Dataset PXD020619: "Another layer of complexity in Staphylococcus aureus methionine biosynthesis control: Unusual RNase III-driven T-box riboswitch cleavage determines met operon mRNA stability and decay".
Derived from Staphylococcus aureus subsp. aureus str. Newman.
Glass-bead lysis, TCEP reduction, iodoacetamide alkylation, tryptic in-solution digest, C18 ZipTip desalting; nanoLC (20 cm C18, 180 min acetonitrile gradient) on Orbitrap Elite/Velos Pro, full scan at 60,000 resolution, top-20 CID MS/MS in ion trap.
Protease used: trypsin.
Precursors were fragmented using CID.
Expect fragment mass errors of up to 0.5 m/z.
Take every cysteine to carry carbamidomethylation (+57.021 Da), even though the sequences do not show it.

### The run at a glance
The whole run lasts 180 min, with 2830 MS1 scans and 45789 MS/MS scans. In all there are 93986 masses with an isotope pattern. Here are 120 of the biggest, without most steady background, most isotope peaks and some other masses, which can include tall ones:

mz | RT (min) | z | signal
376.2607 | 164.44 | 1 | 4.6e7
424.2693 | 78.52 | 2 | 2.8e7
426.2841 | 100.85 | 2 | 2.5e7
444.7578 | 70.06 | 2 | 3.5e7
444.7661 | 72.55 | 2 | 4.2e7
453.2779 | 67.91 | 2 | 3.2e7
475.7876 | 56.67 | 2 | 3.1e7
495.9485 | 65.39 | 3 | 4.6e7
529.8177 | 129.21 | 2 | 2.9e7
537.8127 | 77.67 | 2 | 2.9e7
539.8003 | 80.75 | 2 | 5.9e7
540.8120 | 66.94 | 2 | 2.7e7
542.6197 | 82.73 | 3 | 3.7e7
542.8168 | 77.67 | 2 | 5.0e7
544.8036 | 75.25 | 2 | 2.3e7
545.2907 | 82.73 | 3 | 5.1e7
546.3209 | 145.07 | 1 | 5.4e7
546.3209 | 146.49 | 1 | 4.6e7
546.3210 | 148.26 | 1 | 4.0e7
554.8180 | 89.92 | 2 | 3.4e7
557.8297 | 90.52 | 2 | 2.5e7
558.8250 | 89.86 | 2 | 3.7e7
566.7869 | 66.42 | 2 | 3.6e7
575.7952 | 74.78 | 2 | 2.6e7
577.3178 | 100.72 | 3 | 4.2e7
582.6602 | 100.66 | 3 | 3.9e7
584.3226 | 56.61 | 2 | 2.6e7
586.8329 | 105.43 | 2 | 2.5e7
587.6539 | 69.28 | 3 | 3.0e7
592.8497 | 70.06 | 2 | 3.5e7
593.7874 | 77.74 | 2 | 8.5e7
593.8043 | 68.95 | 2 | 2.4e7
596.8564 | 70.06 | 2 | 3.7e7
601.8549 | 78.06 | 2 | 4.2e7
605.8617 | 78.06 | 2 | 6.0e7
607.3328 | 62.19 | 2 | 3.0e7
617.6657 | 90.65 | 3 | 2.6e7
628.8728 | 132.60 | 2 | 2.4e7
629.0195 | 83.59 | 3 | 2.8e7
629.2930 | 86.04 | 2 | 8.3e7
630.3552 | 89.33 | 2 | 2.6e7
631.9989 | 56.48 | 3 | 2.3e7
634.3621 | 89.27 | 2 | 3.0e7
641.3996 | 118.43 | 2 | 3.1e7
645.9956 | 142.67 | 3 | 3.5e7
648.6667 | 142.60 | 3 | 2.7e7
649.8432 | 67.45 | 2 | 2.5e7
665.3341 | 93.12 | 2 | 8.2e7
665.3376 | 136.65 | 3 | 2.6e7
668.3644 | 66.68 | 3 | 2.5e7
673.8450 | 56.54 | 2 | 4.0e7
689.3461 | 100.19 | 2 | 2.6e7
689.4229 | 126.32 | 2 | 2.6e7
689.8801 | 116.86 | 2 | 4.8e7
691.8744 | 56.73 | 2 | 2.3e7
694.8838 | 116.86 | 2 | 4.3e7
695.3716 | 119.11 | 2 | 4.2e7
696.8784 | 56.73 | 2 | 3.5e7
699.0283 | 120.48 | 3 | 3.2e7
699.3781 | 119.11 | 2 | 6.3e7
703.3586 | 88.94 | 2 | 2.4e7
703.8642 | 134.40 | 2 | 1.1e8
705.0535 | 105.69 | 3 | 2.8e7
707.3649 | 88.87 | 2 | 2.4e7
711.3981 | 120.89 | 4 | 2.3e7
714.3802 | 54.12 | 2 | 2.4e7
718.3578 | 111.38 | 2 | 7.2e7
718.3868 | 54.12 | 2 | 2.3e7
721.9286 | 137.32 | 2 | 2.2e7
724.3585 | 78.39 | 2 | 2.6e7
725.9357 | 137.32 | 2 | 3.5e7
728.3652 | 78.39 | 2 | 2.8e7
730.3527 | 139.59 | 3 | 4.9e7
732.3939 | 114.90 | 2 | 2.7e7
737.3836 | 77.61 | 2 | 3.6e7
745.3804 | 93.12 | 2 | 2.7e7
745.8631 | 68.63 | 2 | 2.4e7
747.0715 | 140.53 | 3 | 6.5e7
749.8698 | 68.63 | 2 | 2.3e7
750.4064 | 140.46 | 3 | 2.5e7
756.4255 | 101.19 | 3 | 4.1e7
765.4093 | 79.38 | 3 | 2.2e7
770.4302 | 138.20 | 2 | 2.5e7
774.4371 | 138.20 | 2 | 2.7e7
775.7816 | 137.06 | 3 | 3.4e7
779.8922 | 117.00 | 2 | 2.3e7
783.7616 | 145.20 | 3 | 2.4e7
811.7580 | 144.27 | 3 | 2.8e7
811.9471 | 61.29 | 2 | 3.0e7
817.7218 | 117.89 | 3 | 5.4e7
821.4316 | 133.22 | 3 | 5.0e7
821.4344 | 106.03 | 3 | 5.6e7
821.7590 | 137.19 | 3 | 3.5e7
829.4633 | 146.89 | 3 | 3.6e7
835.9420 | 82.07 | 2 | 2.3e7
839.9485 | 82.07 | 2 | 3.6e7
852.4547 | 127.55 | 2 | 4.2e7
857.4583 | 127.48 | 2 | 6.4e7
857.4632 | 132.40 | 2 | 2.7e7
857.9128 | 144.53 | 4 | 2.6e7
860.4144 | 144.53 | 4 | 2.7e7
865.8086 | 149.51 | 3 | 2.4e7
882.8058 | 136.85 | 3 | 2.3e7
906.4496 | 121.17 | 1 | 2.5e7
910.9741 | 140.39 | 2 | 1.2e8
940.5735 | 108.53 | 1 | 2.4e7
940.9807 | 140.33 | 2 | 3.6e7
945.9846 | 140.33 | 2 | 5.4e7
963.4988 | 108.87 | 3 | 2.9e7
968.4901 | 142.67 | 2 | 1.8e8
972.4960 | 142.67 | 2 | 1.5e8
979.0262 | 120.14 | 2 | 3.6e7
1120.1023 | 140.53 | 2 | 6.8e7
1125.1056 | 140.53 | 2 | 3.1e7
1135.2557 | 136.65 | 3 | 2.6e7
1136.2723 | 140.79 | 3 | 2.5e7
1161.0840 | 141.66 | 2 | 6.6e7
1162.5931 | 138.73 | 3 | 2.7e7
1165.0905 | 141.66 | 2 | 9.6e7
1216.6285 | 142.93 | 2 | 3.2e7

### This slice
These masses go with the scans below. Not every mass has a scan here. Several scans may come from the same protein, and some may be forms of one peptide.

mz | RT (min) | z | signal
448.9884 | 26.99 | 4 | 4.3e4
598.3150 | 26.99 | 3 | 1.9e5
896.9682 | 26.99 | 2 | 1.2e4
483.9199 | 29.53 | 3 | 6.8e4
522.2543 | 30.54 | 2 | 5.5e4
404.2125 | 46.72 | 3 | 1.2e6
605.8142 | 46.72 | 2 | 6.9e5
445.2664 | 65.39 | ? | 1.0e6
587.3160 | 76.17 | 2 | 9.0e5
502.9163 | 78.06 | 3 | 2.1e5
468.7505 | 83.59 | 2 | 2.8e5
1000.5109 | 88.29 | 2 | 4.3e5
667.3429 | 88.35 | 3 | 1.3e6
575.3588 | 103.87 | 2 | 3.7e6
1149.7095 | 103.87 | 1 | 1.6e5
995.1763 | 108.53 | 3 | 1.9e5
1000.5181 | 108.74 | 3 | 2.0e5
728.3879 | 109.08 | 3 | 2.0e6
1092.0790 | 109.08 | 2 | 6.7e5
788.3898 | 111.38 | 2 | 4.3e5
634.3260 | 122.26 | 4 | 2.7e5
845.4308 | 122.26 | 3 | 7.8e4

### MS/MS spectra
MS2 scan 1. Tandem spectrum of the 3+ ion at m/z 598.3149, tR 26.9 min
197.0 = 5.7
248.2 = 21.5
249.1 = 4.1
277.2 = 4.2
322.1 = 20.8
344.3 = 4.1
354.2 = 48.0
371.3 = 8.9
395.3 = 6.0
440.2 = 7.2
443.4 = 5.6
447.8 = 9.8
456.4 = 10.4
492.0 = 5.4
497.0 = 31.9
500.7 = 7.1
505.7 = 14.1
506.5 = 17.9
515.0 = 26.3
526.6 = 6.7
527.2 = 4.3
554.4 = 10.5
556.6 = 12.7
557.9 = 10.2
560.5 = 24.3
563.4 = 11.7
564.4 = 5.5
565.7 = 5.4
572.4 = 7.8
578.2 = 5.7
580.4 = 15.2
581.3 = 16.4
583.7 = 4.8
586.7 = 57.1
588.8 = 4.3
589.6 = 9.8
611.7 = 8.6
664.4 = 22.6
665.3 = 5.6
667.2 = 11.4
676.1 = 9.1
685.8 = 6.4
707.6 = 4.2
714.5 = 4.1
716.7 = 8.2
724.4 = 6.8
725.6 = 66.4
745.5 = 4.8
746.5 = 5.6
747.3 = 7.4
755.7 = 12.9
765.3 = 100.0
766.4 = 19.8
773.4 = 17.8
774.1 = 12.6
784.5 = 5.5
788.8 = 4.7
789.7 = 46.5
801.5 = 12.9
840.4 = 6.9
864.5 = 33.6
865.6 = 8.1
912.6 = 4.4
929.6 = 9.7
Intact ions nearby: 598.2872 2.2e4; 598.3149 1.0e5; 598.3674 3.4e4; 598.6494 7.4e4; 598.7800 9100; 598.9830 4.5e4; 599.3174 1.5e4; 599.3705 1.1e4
Best hit: NTKVENDKVTTSVETK
Probability correct: 99%
Source protein: Lytic regulatory protein (NWMN_2051, A0A0H3KE71)
Assignments:
y2	248.2
y5	563.4
y6	664.4
y7	765.3
y8	864.5
y9 2+	497.0
y11 2+	611.7
y12 2+	676.1
y13 2+	725.6
y14 2+	789.7
y15 3+	560.5
b3	344.3
b4	443.4
b5	572.4
b7	801.5
b8	929.6
b9 2+	515.0
b7-NH3	784.5
b8-H2O 2+	456.4
b10-H2O 2+	556.6
y10 2+ or b5-H2O	554.4
b14 2+ or a7	773.4
y5 isotope	564.4
y6 isotope	665.3
y7 isotope	766.4
y8 isotope	865.6

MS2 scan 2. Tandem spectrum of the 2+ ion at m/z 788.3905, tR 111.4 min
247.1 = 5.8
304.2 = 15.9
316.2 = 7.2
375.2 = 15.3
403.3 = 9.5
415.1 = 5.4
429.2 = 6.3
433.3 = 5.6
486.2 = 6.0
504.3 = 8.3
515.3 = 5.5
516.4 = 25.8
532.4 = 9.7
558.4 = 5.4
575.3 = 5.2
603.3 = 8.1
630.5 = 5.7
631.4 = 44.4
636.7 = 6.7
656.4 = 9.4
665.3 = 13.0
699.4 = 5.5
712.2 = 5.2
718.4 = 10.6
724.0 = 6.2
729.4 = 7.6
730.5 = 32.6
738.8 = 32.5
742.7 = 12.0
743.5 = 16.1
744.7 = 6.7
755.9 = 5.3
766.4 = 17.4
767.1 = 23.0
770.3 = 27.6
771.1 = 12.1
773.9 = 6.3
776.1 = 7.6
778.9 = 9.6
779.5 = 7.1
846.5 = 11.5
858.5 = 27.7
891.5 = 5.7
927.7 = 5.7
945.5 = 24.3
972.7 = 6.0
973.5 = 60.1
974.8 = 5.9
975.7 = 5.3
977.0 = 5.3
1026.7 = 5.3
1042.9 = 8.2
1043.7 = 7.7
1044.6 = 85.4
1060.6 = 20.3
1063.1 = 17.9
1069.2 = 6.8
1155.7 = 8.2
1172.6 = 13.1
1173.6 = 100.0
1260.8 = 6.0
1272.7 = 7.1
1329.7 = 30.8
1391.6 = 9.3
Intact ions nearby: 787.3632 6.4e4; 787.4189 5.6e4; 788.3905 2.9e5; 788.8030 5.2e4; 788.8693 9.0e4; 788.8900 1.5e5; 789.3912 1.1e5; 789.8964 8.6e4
Best hit: VFGVEADQVDSLMR[+10.0083]
Probability correct: 99%
Source protein: DNA polymerase I (polA, A0A0H3K8Y7)
Assignments:
y2	316.2
y3	429.2
y4	516.4
y5	631.4
y6	730.5
y7	858.5
y8	973.5
y9	1044.6
y10	1173.6
y11	1272.7
y12	1329.7
y12 2+	665.3
y13 2+	738.8
b2	247.1
b3	304.2
b4	403.3
b5	532.4
b6	603.3
b7	718.4
b8	846.5
b9	945.5
b10	1060.6
b12	1260.8
b13	1391.6
y10-H2O	1155.7
y12-H2O 2+	656.4
b5-NH3	515.3
a5	504.3
a6	575.3
precursor-H2O 2+	779.5

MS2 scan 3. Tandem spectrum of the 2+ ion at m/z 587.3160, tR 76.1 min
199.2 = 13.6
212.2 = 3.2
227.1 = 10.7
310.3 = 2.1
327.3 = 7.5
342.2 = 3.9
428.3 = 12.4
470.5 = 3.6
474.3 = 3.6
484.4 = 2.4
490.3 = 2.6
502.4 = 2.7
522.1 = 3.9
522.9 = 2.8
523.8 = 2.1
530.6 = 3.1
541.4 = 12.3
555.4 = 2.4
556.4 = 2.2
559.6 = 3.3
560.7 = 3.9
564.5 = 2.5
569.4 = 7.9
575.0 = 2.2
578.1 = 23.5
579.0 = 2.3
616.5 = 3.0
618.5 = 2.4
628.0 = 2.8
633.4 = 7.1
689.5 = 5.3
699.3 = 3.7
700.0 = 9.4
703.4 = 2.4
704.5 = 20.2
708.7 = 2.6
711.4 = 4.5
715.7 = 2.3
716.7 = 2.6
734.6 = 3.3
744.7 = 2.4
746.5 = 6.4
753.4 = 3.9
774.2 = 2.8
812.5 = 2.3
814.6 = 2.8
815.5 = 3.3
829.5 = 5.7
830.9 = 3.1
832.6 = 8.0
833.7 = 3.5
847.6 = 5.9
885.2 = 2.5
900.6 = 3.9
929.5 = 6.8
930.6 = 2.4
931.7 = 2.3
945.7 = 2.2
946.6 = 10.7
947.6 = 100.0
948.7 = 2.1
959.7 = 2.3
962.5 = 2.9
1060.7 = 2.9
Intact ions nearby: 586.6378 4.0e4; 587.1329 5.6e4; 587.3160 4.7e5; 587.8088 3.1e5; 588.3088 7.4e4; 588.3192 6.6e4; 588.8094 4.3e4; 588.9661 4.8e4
Best hit: LLDHVAPQDR[+10.0083]
Probability correct: 85%
Source protein: Diguanylate cyclase (CV021_09230, A0A7Z1SC69)
Assignments:
y3	428.3
y7	832.6
y8	947.6
y9	1060.7
b2	227.1
b3	342.2
b7	746.5
y7-NH3	815.5
y8-H2O	929.5
a2	199.2
y7 isotope	833.7
y8 isotope	948.7

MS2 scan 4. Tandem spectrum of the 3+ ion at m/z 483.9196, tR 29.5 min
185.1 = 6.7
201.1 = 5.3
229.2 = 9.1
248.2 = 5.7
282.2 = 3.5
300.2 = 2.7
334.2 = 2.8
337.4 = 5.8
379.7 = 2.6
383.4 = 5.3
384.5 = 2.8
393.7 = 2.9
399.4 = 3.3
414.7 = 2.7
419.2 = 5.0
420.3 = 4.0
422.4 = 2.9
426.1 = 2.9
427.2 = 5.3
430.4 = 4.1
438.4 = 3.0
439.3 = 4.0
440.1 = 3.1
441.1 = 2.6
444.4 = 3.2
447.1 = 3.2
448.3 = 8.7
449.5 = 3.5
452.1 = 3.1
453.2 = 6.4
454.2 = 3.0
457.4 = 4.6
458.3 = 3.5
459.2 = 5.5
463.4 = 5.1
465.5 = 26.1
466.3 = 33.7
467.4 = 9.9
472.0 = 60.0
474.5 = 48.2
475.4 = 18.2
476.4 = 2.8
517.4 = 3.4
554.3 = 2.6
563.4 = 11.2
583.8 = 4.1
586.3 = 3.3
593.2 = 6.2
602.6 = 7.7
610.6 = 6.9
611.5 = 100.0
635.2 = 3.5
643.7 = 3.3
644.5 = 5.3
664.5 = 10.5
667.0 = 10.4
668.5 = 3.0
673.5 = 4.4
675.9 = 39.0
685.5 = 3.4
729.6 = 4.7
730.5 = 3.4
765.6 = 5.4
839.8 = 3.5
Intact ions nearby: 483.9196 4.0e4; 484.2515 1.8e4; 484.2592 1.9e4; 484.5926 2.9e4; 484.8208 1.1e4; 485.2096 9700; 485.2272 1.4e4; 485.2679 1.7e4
Compared with scan 1, the neutral mass is about 343.19 Da lighter. The peaks in common include that scan's y2, y5, y6, y7, y11 2+ and y12 2+. Shifted by that mass: scan 1's b5 to 229.2 (b2 here), b8 to 586.3 (b5 here).
Best hit: VENDKVTTSVETK
Probability correct: 99%
Source protein: Lytic regulatory protein (NWMN_2051, A0A0H3KE71)
Assignments:
y2	248.2
y5	563.4
y6	664.5
y7	765.6
y7 2+	383.4
y11 2+	611.5
y12 2+	675.9
b2	229.2
b5	586.3
b6	685.5
y12-H2O 2+	667.0

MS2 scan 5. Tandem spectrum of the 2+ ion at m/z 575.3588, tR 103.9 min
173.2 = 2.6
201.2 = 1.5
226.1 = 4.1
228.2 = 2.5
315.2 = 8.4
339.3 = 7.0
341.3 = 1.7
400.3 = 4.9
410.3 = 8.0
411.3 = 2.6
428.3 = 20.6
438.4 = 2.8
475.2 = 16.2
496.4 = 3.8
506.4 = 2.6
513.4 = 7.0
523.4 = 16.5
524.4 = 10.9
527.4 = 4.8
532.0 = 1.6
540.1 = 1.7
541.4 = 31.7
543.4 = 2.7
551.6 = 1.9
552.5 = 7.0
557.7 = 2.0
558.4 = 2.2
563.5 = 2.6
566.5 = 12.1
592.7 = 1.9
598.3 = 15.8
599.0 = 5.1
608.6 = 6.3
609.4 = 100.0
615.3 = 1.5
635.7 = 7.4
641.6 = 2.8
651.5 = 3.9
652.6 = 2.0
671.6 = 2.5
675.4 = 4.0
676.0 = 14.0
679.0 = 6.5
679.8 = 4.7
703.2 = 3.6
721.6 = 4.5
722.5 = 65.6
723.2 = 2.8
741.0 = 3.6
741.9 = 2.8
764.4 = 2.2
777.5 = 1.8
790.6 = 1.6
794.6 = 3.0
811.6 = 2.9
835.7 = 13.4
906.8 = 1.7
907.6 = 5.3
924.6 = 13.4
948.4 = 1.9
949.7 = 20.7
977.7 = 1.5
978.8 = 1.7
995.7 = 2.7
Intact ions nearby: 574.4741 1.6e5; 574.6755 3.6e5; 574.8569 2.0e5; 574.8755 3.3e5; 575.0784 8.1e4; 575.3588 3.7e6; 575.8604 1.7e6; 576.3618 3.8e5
Best hit: SLNLLGNVLAK[+8.0142]
Probability correct: 99%
Source protein: D-alanine aminotransferase (dat, P63511)
Assignments:
y2	226.1
y3	339.3
y4	438.4
y5	552.5
y6	609.4
y7	722.5
y8	835.7
y9	949.7
y9 2+	475.2
b2	201.2
b3	315.2
b4	428.3
b5	541.4
b6	598.3
b8	811.6
b9	924.6
b10	995.7
b4-H2O	410.3
b5-H2O	523.4
b8-NH3	794.6
b9-NH3	907.6
b10-H2O	977.7
a2	173.2
a4	400.3
a5	513.4
precursor-H2O 2+	566.5

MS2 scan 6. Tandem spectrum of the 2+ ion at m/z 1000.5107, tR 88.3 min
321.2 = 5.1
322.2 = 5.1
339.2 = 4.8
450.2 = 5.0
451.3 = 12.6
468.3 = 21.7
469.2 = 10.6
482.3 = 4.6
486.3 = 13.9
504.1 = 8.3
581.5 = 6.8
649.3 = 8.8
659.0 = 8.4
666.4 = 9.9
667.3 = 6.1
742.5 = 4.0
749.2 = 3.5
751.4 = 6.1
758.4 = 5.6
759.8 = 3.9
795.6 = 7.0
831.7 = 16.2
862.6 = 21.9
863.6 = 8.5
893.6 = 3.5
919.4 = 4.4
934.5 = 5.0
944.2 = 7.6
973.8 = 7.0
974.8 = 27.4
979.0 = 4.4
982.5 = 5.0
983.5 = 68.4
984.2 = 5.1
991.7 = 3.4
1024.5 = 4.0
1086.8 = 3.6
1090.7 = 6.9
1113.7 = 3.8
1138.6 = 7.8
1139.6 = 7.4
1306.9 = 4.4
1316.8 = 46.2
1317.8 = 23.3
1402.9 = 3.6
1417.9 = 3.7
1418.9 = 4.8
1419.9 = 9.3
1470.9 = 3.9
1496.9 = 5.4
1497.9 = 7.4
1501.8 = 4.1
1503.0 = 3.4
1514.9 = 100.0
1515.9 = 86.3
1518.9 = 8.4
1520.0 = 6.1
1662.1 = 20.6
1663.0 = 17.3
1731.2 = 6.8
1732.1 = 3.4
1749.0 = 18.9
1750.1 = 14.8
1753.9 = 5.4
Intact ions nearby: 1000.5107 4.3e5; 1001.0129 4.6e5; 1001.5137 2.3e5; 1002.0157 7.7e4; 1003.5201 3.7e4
Best hit: NHSFPTPEVEPAIVAYTK
Probability correct: 99%
Source protein: D-alanine aminotransferase (dat, P63511)
Assignments:
y4	482.3
y5	581.5
y8	862.6
y10	1090.7
y12	1316.8
y12 2+	659.0
y13	1417.9
y14	1514.9
y15	1662.1
y15 2+	831.7
y16	1749.0
b3	339.2
b4	486.3
b10	1138.6
b13	1419.9
b14	1518.9
y9-H2O	973.8
y14-H2O	1496.9
y14-NH3	1497.9
y16-H2O	1731.2
b3-H2O	321.2
b4-H2O	468.3
b6-H2O	666.4
b8-NH3	893.6
b13-NH3	1402.9
b14-NH3	1501.8
y8 isotope	863.6
y12 isotope	1317.8
y14 isotope	1515.9
b14 isotope	1520.0
y15 isotope	1663.0
y16 isotope	1750.1

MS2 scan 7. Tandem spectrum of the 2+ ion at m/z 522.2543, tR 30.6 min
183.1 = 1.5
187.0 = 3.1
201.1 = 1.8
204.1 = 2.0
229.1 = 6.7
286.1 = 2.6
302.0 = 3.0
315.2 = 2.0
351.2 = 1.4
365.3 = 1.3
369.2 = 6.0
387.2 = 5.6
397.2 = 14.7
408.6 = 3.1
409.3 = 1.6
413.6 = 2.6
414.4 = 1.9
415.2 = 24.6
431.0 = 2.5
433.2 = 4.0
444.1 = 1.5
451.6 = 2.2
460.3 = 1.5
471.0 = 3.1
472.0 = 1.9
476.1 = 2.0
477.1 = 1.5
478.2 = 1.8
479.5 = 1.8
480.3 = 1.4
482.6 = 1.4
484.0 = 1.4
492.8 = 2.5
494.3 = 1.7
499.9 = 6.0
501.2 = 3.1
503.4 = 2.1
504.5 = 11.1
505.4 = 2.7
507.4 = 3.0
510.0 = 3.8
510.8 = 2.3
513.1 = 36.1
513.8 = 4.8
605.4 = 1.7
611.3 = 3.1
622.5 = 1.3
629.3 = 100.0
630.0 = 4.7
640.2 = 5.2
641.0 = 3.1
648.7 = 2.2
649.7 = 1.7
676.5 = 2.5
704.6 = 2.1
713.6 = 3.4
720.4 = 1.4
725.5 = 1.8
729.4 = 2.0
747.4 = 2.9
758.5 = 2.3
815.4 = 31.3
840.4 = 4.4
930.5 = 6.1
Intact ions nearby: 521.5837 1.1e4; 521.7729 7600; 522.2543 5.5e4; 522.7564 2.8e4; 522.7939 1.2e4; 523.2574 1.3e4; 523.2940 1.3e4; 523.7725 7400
Best hit: LDGEPVNDGK
Probability correct: 99%
Source protein: a variant or close relative of D-alanine aminotransferase (dat, P63511)
Assignments:
y2	204.1
y4	433.2
y6	629.3
y6 2+	315.2
y7	758.5
y8	815.4
y9	930.5
b2	229.1
b3	286.1
b4	415.2
b8	840.4
b4-H2O	397.2
a4	387.2
precursor-H2O 2+	513.1

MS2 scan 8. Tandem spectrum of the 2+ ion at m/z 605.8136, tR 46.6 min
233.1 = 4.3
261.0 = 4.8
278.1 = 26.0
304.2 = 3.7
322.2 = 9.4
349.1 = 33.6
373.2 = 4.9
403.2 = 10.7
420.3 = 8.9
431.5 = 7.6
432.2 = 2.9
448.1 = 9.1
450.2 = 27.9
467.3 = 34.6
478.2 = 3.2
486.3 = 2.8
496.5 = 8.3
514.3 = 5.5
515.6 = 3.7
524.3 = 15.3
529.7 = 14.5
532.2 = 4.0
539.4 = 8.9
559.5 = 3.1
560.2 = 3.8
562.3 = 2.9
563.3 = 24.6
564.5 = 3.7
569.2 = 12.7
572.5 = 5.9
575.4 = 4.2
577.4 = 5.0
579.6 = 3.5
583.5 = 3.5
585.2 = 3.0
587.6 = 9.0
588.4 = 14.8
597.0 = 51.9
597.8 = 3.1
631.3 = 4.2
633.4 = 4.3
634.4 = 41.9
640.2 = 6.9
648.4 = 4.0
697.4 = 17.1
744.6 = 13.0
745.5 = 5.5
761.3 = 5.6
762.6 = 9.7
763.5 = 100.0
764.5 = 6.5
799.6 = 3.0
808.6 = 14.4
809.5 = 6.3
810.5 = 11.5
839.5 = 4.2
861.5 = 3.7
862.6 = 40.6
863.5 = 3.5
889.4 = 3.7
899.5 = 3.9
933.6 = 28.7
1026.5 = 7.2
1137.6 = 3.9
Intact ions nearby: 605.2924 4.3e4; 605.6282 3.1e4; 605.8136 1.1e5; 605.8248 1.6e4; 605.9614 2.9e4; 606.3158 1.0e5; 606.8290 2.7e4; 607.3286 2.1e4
Best hit: YNAVEAIQHR[+10.0083]
Probability correct: 99%
Source protein: D-alanine aminotransferase (dat, P63511)
Assignments:
y2	322.2
y3	450.2
y4	563.3
y5	634.4
y6	763.5
y7	862.6
y8	933.6
y8 2+	467.3
y9 2+	524.3
b2	278.1
b3	349.1
b4	448.1
b5	577.4
b6	648.4
b7	761.3
b8	889.4
b9	1026.5
y2-H2O	304.2
y3-H2O	432.2
b2-NH3	261.0
b5-NH3	560.2
b6-NH3	631.3
a4	420.3
precursor-H2O 2+	597.0
y4 isotope	564.5
y6 isotope	764.5
y7 isotope	863.5

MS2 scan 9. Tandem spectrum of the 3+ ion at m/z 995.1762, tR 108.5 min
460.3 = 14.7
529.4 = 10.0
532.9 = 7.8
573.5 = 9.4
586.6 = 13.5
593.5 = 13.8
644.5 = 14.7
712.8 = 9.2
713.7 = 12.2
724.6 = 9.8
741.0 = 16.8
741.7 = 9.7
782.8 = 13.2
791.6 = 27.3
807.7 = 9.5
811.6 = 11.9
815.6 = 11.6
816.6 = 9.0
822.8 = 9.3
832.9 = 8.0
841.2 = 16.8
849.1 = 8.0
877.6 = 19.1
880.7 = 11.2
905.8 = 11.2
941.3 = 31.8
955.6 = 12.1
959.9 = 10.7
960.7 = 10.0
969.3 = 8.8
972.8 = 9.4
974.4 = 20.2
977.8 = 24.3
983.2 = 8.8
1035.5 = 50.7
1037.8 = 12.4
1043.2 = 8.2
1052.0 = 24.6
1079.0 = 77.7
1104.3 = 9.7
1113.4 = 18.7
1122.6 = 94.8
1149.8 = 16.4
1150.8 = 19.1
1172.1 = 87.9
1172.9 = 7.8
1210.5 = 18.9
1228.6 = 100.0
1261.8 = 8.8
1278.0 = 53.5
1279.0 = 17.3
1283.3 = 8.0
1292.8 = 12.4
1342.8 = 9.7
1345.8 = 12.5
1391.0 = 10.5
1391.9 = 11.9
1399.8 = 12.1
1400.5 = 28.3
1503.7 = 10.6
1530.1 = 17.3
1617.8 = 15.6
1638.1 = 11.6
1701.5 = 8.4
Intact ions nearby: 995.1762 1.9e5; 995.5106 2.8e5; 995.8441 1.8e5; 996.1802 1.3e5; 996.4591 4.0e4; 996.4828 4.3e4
Best hit: NADEVIVSSTSAEVTPVIKLDGEPVNDGK
Probability correct: 99%
Source protein: a variant or close relative of D-alanine aminotransferase (dat, P63511)
Assignments:
y8	815.6
y14 2+	741.0
y15 2+	791.6
y16 2+	841.2
y17 2+	905.8
y18 2+	941.3
y21 2+	1079.0
y23 2+	1172.1
y24 2+	1228.6
y25 2+	1278.0
y27 2+	1399.8
b15	1503.7
y16-NH3 2+	832.9
b27 2+ or y27-H2O 2+	1391.0

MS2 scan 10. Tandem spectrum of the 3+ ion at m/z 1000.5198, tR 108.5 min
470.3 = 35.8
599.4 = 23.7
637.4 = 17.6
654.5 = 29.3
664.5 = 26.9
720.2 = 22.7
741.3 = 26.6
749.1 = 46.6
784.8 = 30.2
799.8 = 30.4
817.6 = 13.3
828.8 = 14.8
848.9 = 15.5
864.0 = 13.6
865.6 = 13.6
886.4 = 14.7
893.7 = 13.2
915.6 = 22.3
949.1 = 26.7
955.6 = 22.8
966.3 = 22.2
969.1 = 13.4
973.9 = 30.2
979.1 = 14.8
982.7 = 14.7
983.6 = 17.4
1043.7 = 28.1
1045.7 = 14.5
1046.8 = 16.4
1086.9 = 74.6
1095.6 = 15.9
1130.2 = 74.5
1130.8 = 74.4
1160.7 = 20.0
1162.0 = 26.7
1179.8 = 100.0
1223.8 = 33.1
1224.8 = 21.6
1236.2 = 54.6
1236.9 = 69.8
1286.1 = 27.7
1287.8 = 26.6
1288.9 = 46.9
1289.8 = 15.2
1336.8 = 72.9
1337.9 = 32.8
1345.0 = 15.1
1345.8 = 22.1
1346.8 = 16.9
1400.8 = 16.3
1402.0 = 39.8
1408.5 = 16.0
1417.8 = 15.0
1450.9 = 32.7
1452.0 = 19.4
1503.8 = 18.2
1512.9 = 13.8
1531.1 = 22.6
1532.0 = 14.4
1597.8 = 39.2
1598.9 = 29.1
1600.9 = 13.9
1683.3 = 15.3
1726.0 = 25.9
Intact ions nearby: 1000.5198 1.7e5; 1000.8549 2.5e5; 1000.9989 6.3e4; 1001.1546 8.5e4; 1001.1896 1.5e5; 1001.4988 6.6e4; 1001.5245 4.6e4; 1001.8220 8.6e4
Against scan 9, the neutral mass is about 16.03 Da heavier. The peaks in common include scan 9's b15. Shifted by that mass, divided by the ion's charge: that scan's y14 2+ to 749.1, y15 2+ to 799.8, y16 2+ to 848.9, y18 2+ to 949.1, y21 2+ to 1086.9.
Best hit: NADEVIVSSTSAEVTPVIK[+8.0142]LDGEPVNDGK[+8.0142]
Probability correct: 90%
Source protein: a variant or close relative of D-alanine aminotransferase (dat, P63511)
Assignments:
y6	637.4
y14 2+	749.1
y15	1597.8
y15 2+	799.8
y16 2+	848.9
y18 2+	949.1
y21 2+	1086.9
y22 2+	1130.2
y23 2+	1179.8
y24 2+	1236.2
y25 2+	1286.1
b7	741.3
b15	1503.8
b16	1600.9
y19-H2O 2+	983.6
y15 isotope	1598.9

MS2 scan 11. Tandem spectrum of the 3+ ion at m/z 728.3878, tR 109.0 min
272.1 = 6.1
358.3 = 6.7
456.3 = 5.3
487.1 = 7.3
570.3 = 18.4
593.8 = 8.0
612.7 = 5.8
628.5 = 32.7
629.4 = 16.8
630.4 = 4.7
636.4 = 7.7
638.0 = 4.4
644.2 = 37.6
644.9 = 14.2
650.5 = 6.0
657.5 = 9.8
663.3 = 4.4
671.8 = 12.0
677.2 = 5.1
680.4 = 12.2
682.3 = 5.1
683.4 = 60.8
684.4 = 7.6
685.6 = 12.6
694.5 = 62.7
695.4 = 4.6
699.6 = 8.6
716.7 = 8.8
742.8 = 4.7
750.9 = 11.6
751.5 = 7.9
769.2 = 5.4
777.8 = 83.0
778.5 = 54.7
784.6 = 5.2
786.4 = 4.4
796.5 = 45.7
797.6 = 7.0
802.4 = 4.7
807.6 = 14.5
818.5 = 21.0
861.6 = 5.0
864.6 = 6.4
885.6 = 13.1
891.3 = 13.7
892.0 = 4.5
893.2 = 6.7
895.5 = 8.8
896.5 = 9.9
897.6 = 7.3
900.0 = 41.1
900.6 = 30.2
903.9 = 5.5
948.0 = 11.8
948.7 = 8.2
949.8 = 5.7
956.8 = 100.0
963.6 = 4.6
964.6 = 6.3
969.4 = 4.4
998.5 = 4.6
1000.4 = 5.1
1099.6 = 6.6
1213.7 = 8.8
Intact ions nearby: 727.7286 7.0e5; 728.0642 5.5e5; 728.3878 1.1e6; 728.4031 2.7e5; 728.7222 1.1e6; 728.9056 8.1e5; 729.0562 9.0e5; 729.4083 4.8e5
Best hit: DGVIYTHPINNYILNGITR[+10.0083]
Probability correct: 99%
Source protein: D-alanine aminotransferase (dat, P63511)
Assignments:
y4	456.3
y5	570.3
y6	683.4
y7	796.5
y12 2+	699.6
y14 2+	818.5
y15 2+	900.0
y16 2+	956.8
b3	272.1
b7	786.4
b12 2+	694.5
b13 2+	750.9
b14 2+	807.6
b15 2+	864.6
b16 2+	893.2
b12-H2O 2+	685.6
y6 isotope	684.4
y7 isotope	797.6

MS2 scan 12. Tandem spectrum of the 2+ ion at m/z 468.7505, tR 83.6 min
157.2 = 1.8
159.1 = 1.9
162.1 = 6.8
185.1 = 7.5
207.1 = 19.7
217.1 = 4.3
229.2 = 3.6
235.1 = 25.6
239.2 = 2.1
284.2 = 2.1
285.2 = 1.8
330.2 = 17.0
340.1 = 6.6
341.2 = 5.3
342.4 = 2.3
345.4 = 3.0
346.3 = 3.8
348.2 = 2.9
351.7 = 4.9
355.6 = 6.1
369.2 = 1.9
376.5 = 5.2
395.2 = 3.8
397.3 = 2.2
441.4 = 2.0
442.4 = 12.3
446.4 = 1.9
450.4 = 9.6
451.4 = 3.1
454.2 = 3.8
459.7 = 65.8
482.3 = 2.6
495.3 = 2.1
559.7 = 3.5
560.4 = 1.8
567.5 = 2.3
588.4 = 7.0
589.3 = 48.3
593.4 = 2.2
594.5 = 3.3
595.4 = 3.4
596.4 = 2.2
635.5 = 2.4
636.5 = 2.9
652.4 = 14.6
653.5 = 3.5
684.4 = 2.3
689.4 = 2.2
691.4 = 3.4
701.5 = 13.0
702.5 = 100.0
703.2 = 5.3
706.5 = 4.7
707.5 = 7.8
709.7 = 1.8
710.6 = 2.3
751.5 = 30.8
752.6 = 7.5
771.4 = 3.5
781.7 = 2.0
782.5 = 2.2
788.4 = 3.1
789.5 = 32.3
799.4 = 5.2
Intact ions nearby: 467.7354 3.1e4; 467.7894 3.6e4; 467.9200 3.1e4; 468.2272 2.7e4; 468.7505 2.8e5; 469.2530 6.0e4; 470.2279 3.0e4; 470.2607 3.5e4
Best hit: FSLFTGEK[+8.0142]
Probability correct: 99%
Source protein: DNA polymerase I (polA, A0A0H3K8Y7)
Assignments:
y2	284.2
y3	341.2
y4	442.4
y5	589.3
y6	702.5
y7	789.5
b2	235.1
b3	348.2
b4	495.3
b7	782.5
y6-H2O	684.4
y7-H2O	771.4
b2-H2O	217.1
b3-H2O	330.2
b6-H2O	635.5
a2	207.1
precursor-H2O 2+	459.7

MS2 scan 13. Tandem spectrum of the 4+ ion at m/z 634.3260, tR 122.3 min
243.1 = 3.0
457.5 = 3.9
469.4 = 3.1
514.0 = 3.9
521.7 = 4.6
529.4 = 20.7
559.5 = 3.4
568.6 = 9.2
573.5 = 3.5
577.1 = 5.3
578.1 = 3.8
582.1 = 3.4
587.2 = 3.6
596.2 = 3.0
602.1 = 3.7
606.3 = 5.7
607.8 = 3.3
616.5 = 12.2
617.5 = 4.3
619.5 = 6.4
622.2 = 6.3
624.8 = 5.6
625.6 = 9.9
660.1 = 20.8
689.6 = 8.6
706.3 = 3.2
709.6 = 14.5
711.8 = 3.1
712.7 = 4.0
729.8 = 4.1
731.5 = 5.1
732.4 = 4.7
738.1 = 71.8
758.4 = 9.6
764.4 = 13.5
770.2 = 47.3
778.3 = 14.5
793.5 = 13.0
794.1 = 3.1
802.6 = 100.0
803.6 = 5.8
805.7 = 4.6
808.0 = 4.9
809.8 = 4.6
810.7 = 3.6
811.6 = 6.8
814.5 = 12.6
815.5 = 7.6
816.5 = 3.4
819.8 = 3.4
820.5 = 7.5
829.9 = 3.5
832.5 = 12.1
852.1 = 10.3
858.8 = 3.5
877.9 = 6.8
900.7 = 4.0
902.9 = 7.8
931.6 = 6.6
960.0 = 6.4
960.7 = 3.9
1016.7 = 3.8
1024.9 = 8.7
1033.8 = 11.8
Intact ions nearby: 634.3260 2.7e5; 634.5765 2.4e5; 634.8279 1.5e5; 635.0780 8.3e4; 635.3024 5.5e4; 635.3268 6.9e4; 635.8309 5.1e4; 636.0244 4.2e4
Best hit: LLNQFDTVEGVYEHLDEISGKK
Probability correct: 99%
Source protein: DNA polymerase I (polA, A0A0H3K8Y7)
Assignments:
y11 2+	660.1
y12 2+	709.6
y13 2+	738.1
y14 2+	802.6
y15 2+	852.1
y15 3+	568.6
y17 2+	960.0
y18 2+	1033.8
y18 3+	689.6
y20 3+	770.2
b4	469.4
b5	616.5
b6	731.5
b7	832.5
b8	931.6
y7-H2O	758.4
y14-H2O 2+	793.5
b7-H2O or b14-H2O 2+	814.5
b5 isotope	617.5

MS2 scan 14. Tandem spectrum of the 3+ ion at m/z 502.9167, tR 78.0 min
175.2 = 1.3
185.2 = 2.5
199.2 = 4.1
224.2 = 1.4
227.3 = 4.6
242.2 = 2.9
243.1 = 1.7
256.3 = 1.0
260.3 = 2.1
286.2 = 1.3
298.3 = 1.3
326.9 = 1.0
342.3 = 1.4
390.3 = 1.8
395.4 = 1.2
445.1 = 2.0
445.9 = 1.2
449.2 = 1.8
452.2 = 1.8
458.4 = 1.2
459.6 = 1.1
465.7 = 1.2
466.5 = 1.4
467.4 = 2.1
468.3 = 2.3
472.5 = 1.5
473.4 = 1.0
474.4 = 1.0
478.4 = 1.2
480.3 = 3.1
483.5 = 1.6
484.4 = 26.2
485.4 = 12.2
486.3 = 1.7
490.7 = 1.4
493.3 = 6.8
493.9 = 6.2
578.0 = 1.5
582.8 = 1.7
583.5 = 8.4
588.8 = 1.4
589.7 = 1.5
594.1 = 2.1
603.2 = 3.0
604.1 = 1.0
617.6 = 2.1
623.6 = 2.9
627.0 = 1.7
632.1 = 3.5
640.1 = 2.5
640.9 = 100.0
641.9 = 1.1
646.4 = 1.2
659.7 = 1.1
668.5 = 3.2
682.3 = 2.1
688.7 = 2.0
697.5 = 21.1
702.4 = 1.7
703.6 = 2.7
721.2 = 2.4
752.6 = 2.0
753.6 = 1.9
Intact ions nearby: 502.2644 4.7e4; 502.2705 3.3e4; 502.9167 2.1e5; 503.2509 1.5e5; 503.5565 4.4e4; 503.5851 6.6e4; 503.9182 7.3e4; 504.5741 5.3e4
Best hit: ILDYVNHFDSQR
Probability correct: 99%
Source protein: Glycosyl transferase, group 1 family protein (NWMN_0527, A0A0H3KB58)
Assignments:
y9 2+	583.5
y10 2+	640.9
y11 2+	697.5
b2	227.3
a2	199.2

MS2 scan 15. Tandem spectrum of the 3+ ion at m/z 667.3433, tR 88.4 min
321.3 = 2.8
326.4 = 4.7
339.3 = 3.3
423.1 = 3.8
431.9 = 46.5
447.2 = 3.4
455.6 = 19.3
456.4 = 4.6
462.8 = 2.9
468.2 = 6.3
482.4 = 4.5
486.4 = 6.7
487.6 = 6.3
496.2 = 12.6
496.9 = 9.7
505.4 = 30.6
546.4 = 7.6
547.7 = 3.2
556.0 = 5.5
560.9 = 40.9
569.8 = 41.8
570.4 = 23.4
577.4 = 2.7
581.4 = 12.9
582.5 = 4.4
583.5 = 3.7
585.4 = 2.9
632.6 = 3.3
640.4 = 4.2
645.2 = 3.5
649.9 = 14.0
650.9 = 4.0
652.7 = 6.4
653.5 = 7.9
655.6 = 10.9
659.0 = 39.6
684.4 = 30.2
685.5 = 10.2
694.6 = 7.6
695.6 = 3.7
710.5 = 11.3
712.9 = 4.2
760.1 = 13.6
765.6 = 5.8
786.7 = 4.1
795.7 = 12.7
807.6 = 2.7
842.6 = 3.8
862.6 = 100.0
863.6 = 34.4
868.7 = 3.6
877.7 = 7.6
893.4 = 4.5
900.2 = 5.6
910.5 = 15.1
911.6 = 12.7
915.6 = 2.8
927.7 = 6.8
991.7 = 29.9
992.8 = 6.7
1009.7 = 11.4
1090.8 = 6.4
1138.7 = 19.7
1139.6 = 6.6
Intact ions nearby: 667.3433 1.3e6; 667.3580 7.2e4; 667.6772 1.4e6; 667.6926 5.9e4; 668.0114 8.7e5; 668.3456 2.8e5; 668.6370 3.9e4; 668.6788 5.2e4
Same neutral mass as scan 6, at another charge and at about the same time. Shared peaks include scan 6's b3, b4, b10, y4, y5, y8, y10 and y12 2+.
Best hit: NHSFPTPEVEPAIVAYTK
Probability correct: 99%
Source protein: D-alanine aminotransferase (dat, P63511)
Assignments:
y4	482.4
y5	581.4
y6	694.6
y7	765.6
y8	862.6
y8 2+	431.9
y9	991.7
y10	1090.8
y12 2+	659.0
b3	339.3
b4	486.4
b6	684.4
b8	910.5
b9	1009.7
b9 2+	505.4
b10	1138.7
b10 2+	569.8
b13 2+	710.5
b14 2+	760.1
b15 2+	795.7
b17 2+	927.7
y12-H2O 2+	649.9
b3-H2O	321.3
b10-H2O 2+	560.9
y9 2+ or b9-H2O 2+	496.2
y5 isotope	582.5
b6 isotope	685.5
y6 isotope	695.6
y8 isotope	863.6
y9 isotope	992.8
b10 isotope	1139.6

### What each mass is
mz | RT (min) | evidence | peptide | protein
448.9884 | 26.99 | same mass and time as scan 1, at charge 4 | NTKVENDKVTTSVETK | Lytic regulatory protein (A0A0H3KE71)
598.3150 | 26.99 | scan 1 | NTKVENDKVTTSVETK | Lytic regulatory protein (A0A0H3KE71)
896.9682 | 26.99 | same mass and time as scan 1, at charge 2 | NTKVENDKVTTSVETK | Lytic regulatory protein (A0A0H3KE71)
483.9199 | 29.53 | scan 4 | VENDKVTTSVETK | Lytic regulatory protein (A0A0H3KE71)
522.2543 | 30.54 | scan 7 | LDGEPVNDGK | a variant or close relative of dat
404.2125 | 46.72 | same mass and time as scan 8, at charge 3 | YNAVEAIQHR[+10.0083] | dat
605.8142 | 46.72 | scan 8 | YNAVEAIQHR[+10.0083] | dat
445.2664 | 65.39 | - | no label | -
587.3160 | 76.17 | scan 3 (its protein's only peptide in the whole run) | LLDHVAPQDR[+10.0083] | Diguanylate cyclase (A0A7Z1SC69) (rests on one peptide)
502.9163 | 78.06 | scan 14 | ILDYVNHFDSQR | Glycosyl transferase, group 1 family protein (A0A0H3KB58)
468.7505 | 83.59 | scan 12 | FSLFTGEK[+8.0142] | polA
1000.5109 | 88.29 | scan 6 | NHSFPTPEVEPAIVAYTK | dat
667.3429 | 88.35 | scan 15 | NHSFPTPEVEPAIVAYTK | dat
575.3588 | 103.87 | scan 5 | SLNLLGNVLAK[+8.0142] | dat
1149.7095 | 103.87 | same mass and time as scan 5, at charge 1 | SLNLLGNVLAK[+8.0142] | dat
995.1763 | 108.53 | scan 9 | NADEVIVSSTSAEVTPVIKLDGEPVNDGK | a variant or close relative of dat
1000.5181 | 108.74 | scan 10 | NADEVIVSSTSAEVTPVIK[+8.0142]LDGEPVNDGK[+8.0142] | a variant or close relative of dat
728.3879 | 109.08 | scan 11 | DGVIYTHPINNYILNGITR[+10.0083] | dat
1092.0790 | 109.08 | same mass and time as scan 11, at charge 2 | DGVIYTHPINNYILNGITR[+10.0083] | dat
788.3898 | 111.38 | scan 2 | VFGVEADQVDSLMR[+10.0083] | polA
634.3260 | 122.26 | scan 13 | LLNQFDTVEGVYEHLDEISGKK | polA
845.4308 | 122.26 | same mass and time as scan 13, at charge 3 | LLNQFDTVEGVYEHLDEISGKK | polA

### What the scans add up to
- Scans 1 and 4: 2 peptides of Lytic regulatory protein (NWMN_2051, A0A0H3KE71). These scans cover residues 321-336 of its 363 residues.
- Scans 2, 12 and 13: 3 peptides of DNA polymerase I (polA, A0A0H3K8Y7). These scans cover residues 204-225, 336-343 and 689-702 of its 876 residues.
- Scans 5, 6, 7, 8, 9, 10, 11 and 15: 6 peptides of D-alanine aminotransferase (dat, P63511) or of its close relatives.